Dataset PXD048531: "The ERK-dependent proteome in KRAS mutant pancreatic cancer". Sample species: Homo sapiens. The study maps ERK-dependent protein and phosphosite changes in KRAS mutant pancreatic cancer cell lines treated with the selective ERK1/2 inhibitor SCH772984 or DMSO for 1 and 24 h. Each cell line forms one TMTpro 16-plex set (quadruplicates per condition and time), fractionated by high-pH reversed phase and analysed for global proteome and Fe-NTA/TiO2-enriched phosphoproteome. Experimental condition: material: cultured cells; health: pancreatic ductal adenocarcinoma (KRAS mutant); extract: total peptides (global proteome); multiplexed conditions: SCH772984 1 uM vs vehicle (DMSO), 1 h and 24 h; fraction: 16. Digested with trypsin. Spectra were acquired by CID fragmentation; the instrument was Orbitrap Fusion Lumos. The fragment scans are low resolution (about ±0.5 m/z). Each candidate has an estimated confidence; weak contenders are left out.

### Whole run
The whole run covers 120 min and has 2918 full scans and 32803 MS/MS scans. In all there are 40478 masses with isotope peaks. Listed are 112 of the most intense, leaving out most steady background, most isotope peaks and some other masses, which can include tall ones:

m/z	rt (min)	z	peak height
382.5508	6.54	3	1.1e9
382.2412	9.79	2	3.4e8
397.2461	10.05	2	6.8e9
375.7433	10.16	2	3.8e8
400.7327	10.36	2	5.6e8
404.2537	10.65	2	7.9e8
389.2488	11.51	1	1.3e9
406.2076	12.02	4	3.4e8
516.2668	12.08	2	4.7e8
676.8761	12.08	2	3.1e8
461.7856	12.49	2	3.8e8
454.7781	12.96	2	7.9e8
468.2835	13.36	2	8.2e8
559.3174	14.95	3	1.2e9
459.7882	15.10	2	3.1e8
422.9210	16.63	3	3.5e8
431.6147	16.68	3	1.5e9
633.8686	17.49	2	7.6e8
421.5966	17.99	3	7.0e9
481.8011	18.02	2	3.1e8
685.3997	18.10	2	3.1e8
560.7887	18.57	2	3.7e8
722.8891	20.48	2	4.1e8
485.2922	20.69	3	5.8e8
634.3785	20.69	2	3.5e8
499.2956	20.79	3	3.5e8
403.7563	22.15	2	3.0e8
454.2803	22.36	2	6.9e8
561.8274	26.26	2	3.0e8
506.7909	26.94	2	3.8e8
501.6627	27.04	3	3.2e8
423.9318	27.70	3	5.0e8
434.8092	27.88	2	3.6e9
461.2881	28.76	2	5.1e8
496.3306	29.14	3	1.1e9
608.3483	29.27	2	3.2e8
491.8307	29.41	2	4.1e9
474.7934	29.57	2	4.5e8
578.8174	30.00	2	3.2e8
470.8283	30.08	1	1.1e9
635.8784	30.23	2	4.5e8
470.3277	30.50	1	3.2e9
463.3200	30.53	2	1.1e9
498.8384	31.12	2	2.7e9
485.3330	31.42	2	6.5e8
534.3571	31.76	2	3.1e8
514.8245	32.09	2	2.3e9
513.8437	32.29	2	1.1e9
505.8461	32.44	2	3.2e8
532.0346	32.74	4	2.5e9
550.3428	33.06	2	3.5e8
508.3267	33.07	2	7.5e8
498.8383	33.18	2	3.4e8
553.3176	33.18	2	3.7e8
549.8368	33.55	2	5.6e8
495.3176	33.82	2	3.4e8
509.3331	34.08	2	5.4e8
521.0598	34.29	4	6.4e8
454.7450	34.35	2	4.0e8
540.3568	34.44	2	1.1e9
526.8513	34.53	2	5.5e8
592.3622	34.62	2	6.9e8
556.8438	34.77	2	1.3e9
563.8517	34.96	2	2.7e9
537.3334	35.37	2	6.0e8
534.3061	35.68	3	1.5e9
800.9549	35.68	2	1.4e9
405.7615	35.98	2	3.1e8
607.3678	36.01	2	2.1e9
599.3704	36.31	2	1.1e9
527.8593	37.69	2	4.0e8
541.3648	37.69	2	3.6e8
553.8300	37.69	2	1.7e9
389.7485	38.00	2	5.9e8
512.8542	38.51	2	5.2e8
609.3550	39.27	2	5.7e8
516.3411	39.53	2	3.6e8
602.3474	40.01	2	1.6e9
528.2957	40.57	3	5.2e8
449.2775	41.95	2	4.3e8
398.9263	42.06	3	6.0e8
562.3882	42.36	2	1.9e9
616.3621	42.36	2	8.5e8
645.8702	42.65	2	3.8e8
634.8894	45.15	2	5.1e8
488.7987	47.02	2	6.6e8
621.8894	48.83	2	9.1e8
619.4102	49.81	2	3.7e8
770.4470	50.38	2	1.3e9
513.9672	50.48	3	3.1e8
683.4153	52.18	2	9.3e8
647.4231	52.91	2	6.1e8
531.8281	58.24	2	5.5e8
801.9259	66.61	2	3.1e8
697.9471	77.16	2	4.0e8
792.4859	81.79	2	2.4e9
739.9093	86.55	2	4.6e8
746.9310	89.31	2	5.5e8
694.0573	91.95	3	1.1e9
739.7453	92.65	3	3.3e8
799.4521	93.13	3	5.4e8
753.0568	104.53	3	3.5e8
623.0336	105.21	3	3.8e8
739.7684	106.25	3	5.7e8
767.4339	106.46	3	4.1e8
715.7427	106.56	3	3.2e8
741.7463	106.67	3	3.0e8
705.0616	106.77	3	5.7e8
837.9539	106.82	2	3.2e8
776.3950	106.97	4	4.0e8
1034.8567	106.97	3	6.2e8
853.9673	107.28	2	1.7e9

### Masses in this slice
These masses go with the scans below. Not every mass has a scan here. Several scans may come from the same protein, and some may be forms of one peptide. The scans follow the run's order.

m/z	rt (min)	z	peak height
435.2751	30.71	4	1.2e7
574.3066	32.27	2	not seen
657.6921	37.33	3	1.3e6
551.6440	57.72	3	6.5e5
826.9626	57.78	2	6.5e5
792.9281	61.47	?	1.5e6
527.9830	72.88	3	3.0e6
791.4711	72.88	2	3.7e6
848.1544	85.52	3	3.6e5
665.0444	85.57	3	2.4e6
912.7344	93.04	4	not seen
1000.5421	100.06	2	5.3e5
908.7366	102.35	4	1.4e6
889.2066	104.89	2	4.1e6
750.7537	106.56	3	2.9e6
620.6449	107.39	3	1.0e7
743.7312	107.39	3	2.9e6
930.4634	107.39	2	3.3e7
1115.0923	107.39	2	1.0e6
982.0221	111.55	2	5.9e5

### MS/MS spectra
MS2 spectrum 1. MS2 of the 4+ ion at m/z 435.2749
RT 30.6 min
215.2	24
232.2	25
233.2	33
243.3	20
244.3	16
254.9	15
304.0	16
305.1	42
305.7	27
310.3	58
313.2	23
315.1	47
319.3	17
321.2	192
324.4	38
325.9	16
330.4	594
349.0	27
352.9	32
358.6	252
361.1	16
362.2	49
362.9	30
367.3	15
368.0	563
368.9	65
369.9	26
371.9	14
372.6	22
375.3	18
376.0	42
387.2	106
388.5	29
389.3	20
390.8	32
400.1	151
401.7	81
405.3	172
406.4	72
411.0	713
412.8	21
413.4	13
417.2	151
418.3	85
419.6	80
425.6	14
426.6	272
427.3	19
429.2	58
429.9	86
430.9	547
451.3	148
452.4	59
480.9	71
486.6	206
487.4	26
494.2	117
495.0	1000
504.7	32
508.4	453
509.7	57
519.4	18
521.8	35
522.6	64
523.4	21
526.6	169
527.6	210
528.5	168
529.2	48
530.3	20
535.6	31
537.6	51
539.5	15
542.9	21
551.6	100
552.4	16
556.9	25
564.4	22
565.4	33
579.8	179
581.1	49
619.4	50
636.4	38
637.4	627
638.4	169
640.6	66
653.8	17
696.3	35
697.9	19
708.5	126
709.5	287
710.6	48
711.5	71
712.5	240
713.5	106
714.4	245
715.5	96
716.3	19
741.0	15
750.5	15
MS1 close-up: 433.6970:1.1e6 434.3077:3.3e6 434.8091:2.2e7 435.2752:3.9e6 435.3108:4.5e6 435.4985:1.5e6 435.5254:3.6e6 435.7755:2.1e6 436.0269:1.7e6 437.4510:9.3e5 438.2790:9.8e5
First choice: [+304.2071]-K[+304.2071]NHLEGK[+304.2071] [75%]; or something unlisted [25%]
Peak identities: b(4)+++ 368.0 | b(5)+++ 411.0 | b(2)++ 426.6 | parent-H2O++++ 430.9 | y(1) 451.3 | y(1) iso1 452.4 | b(3)++ 495.0 | y(2) 508.4 | b(4)++ 551.6 | y(3) 637.4 | y(3) iso1 638.4 | a(1) 709.5

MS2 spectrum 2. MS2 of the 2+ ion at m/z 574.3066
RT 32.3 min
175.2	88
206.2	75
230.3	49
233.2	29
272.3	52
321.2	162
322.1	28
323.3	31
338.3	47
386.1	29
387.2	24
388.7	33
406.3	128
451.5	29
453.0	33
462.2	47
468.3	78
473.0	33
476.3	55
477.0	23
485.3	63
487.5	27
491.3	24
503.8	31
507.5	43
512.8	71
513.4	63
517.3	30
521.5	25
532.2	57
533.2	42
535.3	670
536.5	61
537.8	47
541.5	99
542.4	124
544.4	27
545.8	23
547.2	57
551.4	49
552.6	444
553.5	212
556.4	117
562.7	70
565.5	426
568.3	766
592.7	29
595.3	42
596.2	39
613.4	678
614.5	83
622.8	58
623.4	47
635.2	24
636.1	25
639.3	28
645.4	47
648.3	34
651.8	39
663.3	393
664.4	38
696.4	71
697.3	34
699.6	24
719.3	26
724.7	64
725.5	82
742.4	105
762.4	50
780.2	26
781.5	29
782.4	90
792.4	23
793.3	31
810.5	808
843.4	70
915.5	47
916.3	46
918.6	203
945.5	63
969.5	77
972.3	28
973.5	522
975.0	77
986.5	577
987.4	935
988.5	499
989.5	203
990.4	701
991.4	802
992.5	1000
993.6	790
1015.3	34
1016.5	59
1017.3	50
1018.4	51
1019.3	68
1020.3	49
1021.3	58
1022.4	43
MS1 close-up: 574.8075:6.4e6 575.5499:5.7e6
First choice: [+304.2071]-TEGAFYR [99%]
Peak identities: y(1) 175.2 | y(2)-NH3 321.2 | y(2) 338.3 | b(1) 406.3 | y(3)-NH3 468.3 | y(3) 485.3 | b(2)-H2O 517.3 | b(2) 535.3 | b(2) iso1 536.5 | y(4) 556.4 | parent-H2O++ 565.5 | y(5) 613.4 | y(5) iso1 614.5 | b(4)-H2O 645.4 | b(4) 663.3 | b(4) iso1 664.4 | y(6) 742.4 | a(5) 782.4 | b(5)-H2O 792.4 | b(5) 810.5 | b(6) 973.5

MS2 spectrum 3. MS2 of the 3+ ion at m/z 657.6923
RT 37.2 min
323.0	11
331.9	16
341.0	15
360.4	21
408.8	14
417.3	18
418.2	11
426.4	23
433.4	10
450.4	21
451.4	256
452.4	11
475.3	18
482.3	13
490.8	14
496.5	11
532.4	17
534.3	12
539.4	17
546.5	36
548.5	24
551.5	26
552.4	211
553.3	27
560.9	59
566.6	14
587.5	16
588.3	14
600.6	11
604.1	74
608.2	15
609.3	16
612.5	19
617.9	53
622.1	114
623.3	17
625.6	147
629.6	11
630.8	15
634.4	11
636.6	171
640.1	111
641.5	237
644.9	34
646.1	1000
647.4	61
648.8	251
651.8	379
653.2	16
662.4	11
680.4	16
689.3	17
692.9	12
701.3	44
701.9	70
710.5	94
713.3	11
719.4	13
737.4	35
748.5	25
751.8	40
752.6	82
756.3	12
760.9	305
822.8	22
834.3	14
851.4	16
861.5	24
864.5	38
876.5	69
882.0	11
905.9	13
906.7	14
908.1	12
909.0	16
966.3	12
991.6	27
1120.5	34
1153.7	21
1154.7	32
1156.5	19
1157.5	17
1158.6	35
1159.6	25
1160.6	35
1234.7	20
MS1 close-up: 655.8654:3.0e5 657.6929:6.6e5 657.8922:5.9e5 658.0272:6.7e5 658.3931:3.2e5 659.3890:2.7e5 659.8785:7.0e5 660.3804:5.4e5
First choice: [+304.2071]-GALTTQDENGQTK[+304.2071] [99%]
Peak identities: y(5)++ 426.4 | y(1) 451.4 | y(1) iso1 452.4 | b(3) 546.5 | y(7)++ 548.5 | y(2) 552.4 | y(2) iso1 553.3 | b(8)++ 560.9 | b(9)++ 617.9 | b(10)++ 646.1 | b(4) 647.4 | parent-H2O+++ 651.8 | b(11)++ 710.5 | y(4) 737.4 | b(5) 748.5 | b(12)++ 760.9 | b(6) 876.5 | b(7) 991.6 | b(8) 1120.5 | b(9) 1234.7

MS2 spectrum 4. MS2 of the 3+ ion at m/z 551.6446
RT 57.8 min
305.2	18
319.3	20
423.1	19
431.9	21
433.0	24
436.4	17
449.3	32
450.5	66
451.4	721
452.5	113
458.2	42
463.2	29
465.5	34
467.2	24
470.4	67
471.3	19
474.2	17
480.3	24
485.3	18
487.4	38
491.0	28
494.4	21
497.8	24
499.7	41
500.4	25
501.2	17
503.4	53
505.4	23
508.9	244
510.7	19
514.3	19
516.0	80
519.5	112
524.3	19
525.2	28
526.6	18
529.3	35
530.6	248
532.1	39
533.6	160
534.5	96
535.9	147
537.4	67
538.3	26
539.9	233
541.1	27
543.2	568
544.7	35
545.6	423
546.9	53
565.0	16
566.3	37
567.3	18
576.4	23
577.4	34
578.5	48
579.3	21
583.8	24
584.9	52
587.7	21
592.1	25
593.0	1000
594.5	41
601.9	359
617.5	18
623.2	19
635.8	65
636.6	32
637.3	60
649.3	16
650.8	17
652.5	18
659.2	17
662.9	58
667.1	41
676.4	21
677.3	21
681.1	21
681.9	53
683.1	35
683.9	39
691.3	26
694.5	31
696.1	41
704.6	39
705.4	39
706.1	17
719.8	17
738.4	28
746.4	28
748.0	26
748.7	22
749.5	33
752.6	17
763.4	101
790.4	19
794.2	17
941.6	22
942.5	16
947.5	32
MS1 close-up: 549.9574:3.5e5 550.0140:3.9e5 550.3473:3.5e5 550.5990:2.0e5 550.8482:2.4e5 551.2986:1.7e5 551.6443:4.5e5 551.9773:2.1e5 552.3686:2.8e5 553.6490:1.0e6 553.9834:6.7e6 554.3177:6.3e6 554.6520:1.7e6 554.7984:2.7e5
First choice: [+304.2071]-C[+57.0215]LSSYTSVK[+304.2071] [99%]
Peak identities: y(1) or y(5)++ 451.4 | b(6)++ 508.9 | b(7)-H2O++ 543.2 | parent-H2O+++ 545.6 | b(2) 578.5 | b(2) iso1 579.3 | b(8)-H2O++ 593.0 | b(8)++ 601.9 | y(4) 738.4

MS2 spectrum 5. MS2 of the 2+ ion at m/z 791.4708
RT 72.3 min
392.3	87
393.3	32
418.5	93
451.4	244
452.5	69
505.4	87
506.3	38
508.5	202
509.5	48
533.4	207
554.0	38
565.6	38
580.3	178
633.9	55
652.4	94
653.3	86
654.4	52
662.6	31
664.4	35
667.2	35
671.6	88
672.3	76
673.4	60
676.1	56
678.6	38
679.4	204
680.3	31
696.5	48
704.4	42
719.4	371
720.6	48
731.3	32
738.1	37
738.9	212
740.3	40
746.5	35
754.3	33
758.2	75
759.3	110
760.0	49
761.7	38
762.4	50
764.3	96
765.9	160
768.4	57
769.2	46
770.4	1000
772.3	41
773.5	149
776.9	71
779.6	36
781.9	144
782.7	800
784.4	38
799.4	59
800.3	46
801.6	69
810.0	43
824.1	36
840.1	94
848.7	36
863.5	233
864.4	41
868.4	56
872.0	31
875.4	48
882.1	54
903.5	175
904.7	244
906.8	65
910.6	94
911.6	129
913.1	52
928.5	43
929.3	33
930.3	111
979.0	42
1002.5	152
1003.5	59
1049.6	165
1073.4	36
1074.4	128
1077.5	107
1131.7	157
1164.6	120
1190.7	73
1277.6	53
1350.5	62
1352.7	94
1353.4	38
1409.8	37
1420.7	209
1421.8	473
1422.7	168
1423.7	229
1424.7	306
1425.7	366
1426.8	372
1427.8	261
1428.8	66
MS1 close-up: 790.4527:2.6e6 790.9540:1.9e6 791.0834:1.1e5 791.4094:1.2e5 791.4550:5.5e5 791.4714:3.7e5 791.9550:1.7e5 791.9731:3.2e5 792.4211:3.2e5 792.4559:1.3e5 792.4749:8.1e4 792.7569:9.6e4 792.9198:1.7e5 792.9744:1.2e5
First choice: [+304.2071]-IDADAIVEK[+304.2071] [99%]
Peak identities: y(1) 451.4 | y(1) iso1 452.5 | a(2) 505.4 | b(2) 533.4 | y(2) 580.3 | y(3) 679.4 | y(3) iso1 680.3 | b(4) 719.4 | a(5) 762.4 | parent-H2O++ 782.7 | y(5) 863.5 | y(5) iso1 864.4 | b(6) 903.5 | b(7) 1002.5 | b(7) iso1 1003.5 | y(7) 1049.6 | b(8) 1131.7 | y(8) 1164.6

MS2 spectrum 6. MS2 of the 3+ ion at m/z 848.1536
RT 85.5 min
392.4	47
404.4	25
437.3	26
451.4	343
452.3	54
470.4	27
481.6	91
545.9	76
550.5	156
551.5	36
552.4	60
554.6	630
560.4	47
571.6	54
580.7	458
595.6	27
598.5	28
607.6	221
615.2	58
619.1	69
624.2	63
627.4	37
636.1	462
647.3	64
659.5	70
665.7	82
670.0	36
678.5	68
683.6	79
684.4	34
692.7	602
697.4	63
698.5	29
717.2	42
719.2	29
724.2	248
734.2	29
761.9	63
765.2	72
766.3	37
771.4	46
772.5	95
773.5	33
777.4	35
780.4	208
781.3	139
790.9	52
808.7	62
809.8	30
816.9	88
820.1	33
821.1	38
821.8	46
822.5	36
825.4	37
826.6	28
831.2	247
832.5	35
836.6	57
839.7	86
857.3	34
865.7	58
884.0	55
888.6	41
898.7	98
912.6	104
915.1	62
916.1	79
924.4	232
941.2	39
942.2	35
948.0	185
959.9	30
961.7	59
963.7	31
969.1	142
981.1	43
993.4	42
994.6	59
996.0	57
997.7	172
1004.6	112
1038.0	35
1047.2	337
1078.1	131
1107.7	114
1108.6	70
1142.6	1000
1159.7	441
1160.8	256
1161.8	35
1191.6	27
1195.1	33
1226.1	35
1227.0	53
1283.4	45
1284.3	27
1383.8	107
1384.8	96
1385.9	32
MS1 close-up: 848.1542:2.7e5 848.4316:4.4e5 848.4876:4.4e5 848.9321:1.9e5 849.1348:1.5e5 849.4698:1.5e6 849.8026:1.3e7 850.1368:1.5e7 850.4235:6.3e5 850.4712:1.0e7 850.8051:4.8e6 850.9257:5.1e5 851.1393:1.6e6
First choice: [+304.2071]-SPASPLNNQGIPTPAQLTK[+304.2071] [98%]
Peak identities: b(1) 392.4 | y(1) 451.4 | y(1) iso1 452.3 | y(6)++ 481.6 | y(2) 552.4 | b(3) 560.4 | y(8)++ 580.7 | b(9)++ 607.6 | b(10)++ 636.1 | y(10)++ or y(3) 665.7 | b(11)++ 692.7 | b(14)-H2O++ 831.2 | y(6) 961.7 | y(8) 1159.7 | y(8) iso1 1160.8 | b(11) 1383.8 | b(11) iso1 1384.8

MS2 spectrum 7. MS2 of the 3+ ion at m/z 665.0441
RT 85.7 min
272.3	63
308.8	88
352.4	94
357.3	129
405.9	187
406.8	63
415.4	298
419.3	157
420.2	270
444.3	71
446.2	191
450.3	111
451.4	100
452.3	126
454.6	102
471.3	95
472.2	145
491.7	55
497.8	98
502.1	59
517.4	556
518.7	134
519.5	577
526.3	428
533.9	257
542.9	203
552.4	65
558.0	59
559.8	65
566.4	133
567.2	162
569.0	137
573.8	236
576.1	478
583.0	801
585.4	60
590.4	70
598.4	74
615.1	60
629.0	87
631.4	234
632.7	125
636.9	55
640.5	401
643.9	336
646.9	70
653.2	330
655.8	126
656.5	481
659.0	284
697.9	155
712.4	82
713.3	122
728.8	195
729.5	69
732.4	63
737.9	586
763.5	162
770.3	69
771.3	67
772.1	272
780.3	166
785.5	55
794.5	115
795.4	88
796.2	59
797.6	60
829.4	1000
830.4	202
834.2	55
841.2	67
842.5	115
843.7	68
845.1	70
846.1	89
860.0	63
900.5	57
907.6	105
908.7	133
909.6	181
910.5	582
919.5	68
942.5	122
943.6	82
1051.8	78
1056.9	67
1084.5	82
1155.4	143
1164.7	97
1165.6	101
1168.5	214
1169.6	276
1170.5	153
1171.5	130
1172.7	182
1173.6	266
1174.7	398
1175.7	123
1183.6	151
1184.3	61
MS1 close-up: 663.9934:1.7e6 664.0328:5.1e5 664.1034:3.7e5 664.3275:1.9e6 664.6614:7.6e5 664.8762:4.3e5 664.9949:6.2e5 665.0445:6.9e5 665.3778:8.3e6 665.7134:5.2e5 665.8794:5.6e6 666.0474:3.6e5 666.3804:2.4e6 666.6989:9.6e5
First choice: [+304.2071]-TLPPPPSGLPFNAQPR [99%]
Peak identities: y(2) 272.3 | y(7)++ 415.4 | y(4) 471.3 | y(8)++ 472.2 | b(8)-H2O++ 517.4 | b(2) 519.5 | b(8)++ 526.3 | y(5)-H2O 567.2 | b(9)++ 583.0 | y(5) 585.4 | b(3)-H2O 598.4 | b(10)++ 631.4 | b(4) 713.3 | y(6) 732.4 | y(14)++ 737.9 | y(15)++ 794.5 | b(13)++ 797.6 | y(7) 829.4 | y(7) iso1 830.4 | b(6) 907.6 | b(15)++ 910.5 | y(8) 942.5 | y(8) iso1 943.6 | b(8) 1051.8 | b(9) 1164.7 | y(11) 1183.6

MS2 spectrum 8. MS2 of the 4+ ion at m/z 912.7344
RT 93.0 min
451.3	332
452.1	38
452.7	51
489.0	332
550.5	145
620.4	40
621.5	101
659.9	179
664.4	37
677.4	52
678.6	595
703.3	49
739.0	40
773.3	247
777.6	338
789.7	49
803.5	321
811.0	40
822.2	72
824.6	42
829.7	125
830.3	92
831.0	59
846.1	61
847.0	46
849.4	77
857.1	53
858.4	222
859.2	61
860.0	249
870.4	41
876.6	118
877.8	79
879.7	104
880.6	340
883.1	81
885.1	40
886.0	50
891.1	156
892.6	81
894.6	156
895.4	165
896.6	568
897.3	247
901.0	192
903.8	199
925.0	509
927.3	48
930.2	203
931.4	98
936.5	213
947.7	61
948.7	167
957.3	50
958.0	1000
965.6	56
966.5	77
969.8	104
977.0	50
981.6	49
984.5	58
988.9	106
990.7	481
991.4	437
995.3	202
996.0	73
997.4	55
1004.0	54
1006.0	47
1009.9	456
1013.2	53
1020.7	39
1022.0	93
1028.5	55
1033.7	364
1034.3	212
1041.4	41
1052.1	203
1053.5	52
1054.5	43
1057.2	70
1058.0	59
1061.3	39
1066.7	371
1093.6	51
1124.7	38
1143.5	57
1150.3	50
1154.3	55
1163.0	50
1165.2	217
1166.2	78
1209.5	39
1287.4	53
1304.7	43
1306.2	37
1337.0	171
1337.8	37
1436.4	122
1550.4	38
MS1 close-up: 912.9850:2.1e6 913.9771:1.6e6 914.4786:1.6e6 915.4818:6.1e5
First choice: [+304.2071]-RLEASDGGLDSAELAAELGM[+15.9949]EHQAVVGAVK[+304.2071] [99%]
Peak identities: y(1) 451.3 | b(6)++ 489.0 | y(2) 550.5 | y(3) 621.5 | b(10)++ 659.9 | y(4) 678.6 | y(5) 777.6 | b(13)++ 803.5 | y(13)++ 830.3 | b(14)++ 860.0 | y(6) 876.6 | y(14)++ 894.6 | b(15)++ or b(23)-H2O+++ 895.4 | b(24)+++ 925.0 | y(15)++ or y(25)+++ 930.2 | y(7) 947.7 | a(6) 948.7 | b(25)+++ 958.0 | y(16)++ 965.6 | b(27)+++ 1009.9 | y(17)++ 1022.0 | b(7) 1033.7 | b(18)++ 1052.1 | b(29)+++ 1066.7 | b(20)++ 1154.3 | b(22)++ 1287.4 | y(24)++ 1337.0 | b(25)++ 1436.4

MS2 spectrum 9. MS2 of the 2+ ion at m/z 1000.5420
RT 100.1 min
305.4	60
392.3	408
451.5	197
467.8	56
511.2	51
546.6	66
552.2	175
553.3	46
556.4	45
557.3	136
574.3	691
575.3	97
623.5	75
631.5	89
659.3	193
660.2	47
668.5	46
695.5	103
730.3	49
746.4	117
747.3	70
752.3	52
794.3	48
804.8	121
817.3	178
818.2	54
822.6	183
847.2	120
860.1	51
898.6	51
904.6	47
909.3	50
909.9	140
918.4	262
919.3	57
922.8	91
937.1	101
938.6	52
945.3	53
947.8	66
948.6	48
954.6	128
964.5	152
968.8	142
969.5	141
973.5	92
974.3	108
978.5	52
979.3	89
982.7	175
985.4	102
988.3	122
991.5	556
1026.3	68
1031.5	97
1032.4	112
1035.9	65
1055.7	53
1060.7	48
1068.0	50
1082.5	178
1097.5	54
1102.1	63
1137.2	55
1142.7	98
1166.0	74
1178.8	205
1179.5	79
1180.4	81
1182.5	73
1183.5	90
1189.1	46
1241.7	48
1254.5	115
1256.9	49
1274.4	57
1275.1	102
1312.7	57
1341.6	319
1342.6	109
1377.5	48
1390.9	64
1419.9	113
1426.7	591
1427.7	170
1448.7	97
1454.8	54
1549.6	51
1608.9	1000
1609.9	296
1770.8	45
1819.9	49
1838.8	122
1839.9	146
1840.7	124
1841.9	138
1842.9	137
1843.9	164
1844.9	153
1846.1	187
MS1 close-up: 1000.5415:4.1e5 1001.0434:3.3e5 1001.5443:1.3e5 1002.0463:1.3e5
First choice: [+304.2071]-SPGLYFLTAGDQGTLR [99%]
Peak identities: b(1) 392.3 | y(5)-H2O 556.4 | y(5)-NH3 557.3 | y(5) 574.3 | y(5) iso1 575.3 | b(4) 659.3 | b(4) iso1 660.2 | y(7) 746.4 | y(7) iso1 747.3 | y(15)++ 804.8 | y(8) 817.3 | y(8) iso1 818.2 | b(5) 822.6 | y(9) 918.4 | y(9) iso1 919.3 | b(6) 969.5 | parent-H2O++ 991.5 | y(10) 1031.5 | b(7) 1082.5 | b(8) 1183.5 | y(12) 1341.6 | y(12) iso1 1342.6 | b(11) 1426.7 | b(11) iso1 1427.7 | y(13) 1454.8 | y(15) 1608.9 | y(15) iso1 1609.9

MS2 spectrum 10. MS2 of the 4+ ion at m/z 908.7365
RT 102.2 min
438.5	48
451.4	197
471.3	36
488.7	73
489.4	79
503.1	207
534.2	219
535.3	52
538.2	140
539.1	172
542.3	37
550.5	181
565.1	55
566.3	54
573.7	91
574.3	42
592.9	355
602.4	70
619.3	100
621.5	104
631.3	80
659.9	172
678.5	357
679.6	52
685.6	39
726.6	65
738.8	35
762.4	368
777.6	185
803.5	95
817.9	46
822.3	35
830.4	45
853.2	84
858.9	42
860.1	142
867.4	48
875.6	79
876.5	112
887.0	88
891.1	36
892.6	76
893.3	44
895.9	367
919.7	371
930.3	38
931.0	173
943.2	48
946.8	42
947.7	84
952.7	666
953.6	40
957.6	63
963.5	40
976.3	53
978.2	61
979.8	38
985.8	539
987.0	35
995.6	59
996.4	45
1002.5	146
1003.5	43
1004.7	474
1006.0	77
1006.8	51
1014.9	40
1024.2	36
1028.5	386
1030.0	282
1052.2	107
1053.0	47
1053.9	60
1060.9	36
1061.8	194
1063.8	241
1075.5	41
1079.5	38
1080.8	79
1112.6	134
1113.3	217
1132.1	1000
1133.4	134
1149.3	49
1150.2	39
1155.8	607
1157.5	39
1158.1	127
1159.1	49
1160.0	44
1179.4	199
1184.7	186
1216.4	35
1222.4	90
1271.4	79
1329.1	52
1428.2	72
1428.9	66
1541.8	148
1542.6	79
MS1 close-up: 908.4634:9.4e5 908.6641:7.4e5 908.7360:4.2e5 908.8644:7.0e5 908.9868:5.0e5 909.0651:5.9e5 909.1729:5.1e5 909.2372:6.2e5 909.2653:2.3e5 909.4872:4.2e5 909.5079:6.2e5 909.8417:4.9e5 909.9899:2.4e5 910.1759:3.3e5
Relative to scan 8, the neutral mass is about 15.99 Da lighter. Recurring here: scan 8's b(18)++, y(1), y(2), y(3), y(4), y(5), y(6) and y(7). Moved by the same mass, divided by the ion's charge: that scan's b(24)+++ to 919.7, b(25)++ to 1428.2, b(25)+++ to 952.7, b(27)+++ to 1004.7, y(16)++ to 957.6.
First choice: [+304.2071]-RLEASDGGLDSAELAAELGMEHQAVVGAVK[+304.2071] [99%]
Peak identities: y(1) 451.4 | y(2) 550.5 | y(3) 621.5 | b(10)++ 659.9 | y(4) 678.5 | y(4) iso1 679.6 | b(3)-H2O 685.6 | y(5) 777.6 | b(13)++ 803.5 | b(22)+++ 853.2 | b(14)++ 860.1 | y(6) 876.5 | b(15)++ or b(23)+++ 895.9 | b(24)+++ 919.7 | b(16)++ 931.0 | y(7) 947.7 | b(25)+++ 952.7 | y(16)++ 957.6 | b(26)+++ 985.8 | b(17)++ 995.6 | b(27)+++ 1004.7 | b(28)+++ 1028.5 | b(18)++ 1052.2 | b(19)++ 1080.8 | y(20)++ 1158.1 | b(25)++ 1428.2 | b(28)++ 1541.8

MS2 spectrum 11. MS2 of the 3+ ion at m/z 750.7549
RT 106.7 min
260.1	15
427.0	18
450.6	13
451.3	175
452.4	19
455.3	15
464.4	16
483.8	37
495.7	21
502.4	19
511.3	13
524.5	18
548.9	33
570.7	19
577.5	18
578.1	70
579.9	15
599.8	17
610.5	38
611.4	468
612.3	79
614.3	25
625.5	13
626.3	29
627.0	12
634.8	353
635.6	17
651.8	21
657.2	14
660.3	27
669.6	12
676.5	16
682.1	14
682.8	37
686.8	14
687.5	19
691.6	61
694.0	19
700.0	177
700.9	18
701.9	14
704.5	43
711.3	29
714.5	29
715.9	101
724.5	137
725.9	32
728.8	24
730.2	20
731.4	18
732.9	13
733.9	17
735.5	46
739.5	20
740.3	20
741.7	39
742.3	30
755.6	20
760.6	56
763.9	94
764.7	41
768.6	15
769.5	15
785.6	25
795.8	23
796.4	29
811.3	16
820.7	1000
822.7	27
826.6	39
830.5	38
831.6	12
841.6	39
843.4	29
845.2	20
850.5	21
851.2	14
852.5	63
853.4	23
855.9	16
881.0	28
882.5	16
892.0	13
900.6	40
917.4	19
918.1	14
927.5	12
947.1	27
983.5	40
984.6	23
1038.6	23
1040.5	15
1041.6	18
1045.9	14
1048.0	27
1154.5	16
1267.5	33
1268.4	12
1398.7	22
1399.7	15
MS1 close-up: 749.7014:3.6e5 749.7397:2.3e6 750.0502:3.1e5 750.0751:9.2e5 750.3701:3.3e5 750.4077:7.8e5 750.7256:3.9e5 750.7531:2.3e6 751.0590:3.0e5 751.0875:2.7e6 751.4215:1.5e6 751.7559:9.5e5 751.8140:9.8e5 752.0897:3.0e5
First choice: [+304.2071]-YTISSALNLMQIC[+57.0215]K[+304.2071] [99%]
Peak identities: y(1) 451.3 | y(1) iso1 452.4 | y(6)++ 548.9 | y(2) 611.4 | y(2) iso1 612.3 | b(9)++ 634.8 | b(10)++ 700.0 | y(3) 724.5 | b(11)++ 763.9 | b(12)++ 820.7 | y(12)++ 841.6 | y(4) 852.5 | y(4) iso1 853.4 | b(13)++ 900.6 | y(5) 983.5 | y(5) iso1 984.6 | b(10) 1398.7 | b(10) iso1 1399.7

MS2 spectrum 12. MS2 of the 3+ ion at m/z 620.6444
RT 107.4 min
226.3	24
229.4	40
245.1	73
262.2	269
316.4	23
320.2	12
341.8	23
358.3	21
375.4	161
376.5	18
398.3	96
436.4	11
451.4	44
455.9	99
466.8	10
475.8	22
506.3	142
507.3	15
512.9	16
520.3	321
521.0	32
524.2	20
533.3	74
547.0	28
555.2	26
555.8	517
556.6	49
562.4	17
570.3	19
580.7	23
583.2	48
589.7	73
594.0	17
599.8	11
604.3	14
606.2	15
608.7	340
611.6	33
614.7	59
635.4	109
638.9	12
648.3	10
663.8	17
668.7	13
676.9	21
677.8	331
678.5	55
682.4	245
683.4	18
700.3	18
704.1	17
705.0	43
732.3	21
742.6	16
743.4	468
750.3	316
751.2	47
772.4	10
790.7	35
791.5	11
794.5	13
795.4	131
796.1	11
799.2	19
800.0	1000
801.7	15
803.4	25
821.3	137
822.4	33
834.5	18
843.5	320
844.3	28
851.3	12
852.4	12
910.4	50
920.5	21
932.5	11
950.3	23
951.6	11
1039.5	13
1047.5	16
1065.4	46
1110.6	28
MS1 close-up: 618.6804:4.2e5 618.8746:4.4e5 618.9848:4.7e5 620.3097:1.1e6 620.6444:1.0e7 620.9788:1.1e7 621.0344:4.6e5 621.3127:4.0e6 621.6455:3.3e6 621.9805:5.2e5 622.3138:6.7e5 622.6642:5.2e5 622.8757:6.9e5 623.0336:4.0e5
First choice: [+304.2071]-MFVLDEADEMLSR [99%]
Peak identities: y(2) 262.2 | y(3) or y(6)++ 375.4 | b(4)++ 398.3 | b(5)++ 455.9 | y(8)++ 475.8 | y(4) 506.3 | y(4) iso1 507.3 | b(6)++ 520.3 | y(9)++ 533.3 | b(7)++ 555.8 | b(2) 583.2 | y(10)++ 589.7 | parent-H2O+++ 614.7 | y(5) 635.4 | b(9)++ 677.8 | b(3) 682.4 | b(3) iso1 683.4 | y(6)-H2O 732.3 | b(10)++ 743.4 | y(6) 750.3 | y(6) iso1 751.2 | b(4) 795.4 | b(11)++ 800.0 | y(7) 821.3 | y(7) iso1 822.4 | b(12)++ 843.5 | b(5) 910.4 | y(8) 950.3 | y(9) 1065.4 | b(7) 1110.6

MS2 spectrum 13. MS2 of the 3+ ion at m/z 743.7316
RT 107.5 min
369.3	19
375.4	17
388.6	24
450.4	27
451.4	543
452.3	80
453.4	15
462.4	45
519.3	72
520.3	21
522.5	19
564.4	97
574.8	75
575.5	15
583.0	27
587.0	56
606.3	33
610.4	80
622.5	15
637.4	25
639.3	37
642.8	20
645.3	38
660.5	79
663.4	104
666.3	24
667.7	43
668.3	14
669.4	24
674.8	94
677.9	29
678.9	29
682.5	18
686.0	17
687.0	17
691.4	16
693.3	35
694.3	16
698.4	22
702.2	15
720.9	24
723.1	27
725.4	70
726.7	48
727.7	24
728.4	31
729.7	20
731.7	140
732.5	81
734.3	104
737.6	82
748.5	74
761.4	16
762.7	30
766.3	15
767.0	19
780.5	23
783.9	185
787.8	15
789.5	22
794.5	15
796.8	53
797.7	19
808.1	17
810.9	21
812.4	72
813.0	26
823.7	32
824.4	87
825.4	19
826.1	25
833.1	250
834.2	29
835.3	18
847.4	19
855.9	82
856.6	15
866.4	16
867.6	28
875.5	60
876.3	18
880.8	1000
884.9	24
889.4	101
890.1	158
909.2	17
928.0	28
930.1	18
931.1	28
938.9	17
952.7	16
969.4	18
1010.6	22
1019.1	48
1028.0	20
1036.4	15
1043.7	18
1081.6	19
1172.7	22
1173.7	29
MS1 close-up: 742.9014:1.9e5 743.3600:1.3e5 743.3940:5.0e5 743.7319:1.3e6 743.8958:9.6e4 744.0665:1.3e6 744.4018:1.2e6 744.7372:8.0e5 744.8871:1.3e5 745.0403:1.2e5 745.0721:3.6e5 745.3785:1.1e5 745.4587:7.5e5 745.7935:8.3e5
First choice: [+304.2071]-LGFADLNLAEFAGSGSTVR [90%]
Peak identities: y(4) 462.4 | y(5) 519.3 | y(5) iso1 520.3 | y(6) 606.3 | b(9)++ 610.4 | y(7)-H2O 645.3 | y(7) 663.4 | b(10)++ 674.8 | b(4) 693.3 | b(4) iso1 694.3 | y(8) 734.3 | b(12)++ 783.9 | b(14)++ 855.9 | y(10) 1010.6

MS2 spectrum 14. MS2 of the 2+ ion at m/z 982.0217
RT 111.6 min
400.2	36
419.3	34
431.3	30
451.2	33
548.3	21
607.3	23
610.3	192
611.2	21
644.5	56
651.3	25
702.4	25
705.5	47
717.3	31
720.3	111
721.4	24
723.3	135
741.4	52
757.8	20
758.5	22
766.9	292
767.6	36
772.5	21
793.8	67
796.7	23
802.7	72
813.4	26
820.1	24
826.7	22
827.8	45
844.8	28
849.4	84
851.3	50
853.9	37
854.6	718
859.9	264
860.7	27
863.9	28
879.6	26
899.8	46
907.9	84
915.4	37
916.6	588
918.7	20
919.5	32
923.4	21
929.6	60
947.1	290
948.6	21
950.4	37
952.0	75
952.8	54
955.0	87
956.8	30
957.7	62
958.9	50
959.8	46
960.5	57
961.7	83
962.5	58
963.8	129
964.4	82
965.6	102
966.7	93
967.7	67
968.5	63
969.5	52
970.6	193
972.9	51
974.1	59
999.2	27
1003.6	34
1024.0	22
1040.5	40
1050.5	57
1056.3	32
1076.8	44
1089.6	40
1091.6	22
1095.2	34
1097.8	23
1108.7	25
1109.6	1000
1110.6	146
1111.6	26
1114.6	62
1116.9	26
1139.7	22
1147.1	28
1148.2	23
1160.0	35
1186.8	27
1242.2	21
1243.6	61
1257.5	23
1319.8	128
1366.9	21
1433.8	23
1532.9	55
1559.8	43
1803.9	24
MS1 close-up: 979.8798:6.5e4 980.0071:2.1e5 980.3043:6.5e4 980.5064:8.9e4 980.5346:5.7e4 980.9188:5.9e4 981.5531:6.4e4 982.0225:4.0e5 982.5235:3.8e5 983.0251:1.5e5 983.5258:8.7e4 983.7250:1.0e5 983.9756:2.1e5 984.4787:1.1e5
First choice: [+304.2071]-NTSIEEMPLNVADLI [99%]
Peak identities: b(1) 419.3 | y(4) 431.3 | b(3) 607.3 | y(6) 644.5 | b(4)-H2O 702.4 | b(4) 720.3 | b(4) iso1 721.4 | b(5) 849.4 | y(8) 854.6 | a(6) 950.4 | b(6)-H2O 960.5 | b(6)-NH3 961.7 | b(6)-NH3 iso1 962.5 | b(7)-H2O 1091.6 | b(7) 1109.6 | b(7) iso1 1110.6 | y(10) 1114.6 | y(11) 1243.6 | b(9) 1319.8 | b(10) 1433.8 | b(11) 1532.9

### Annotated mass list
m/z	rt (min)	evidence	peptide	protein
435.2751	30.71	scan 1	[+304.2071]-K[+304.2071]NHLEGK[+304.2071] (uncertain)	PAICS, if the peptide is right
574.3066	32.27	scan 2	[+304.2071]-TEGAFYR	LMCD1
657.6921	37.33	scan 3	[+304.2071]-GALTTQDENGQTK[+304.2071]	AKAP8L
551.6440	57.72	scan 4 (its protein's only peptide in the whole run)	[+304.2071]-C[+57.0215]LSSYTSVK[+304.2071]	FAM120B (rests on one peptide)
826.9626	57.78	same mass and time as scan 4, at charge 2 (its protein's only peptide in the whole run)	[+304.2071]-C[+57.0215]LSSYTSVK[+304.2071]	FAM120B (rests on one peptide)
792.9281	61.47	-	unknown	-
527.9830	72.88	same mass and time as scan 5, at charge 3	[+304.2071]-IDADAIVEK[+304.2071]	EEIG1
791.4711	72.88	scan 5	[+304.2071]-IDADAIVEK[+304.2071]	EEIG1
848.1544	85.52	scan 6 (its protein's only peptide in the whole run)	[+304.2071]-SPASPLNNQGIPTPAQLTK[+304.2071]	KCTD1 (rests on one peptide)
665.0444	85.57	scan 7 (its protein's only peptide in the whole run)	[+304.2071]-TLPPPPSGLPFNAQPR	U2SURP (rests on one peptide)
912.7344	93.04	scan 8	[+304.2071]-RLEASDGGLDSAELAAELGM[+15.9949]EHQAVVGAVK[+304.2071]	FARSA
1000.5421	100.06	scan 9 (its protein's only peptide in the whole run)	[+304.2071]-SPGLYFLTAGDQGTLR	TBL3 (rests on one peptide)
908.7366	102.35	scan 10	[+304.2071]-RLEASDGGLDSAELAAELGMEHQAVVGAVK[+304.2071]	FARSA
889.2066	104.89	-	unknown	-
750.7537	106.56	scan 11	[+304.2071]-YTISSALNLMQIC[+57.0215]K[+304.2071]	RPP30
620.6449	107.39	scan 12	[+304.2071]-MFVLDEADEMLSR	EIF4A1 (or a close relative)
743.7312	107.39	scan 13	[+304.2071]-LGFADLNLAEFAGSGSTVR	EEIG1
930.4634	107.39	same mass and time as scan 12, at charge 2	[+304.2071]-MFVLDEADEMLSR	EIF4A1 (or a close relative)
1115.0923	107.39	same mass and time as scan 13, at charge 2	[+304.2071]-LGFADLNLAEFAGSGSTVR	EEIG1
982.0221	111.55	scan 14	[+304.2071]-NTSIEEMPLNVADLI	EIF4A1

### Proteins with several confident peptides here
- Scans 5 and 13: 2 peptides of Early estrogen-induced gene 1 protein (EEIG1, Q5T9C2). These scans cover residues 100-118 and 324-332 of its 384 residues.
- Scans 12 and 14: 2 peptides of Eukaryotic initiation factor 4A-I (EIF4A1, P60842). These scans cover residues 178-190 and 392-406 of its 406 residues. 1 of the peptides could also come from a close relative.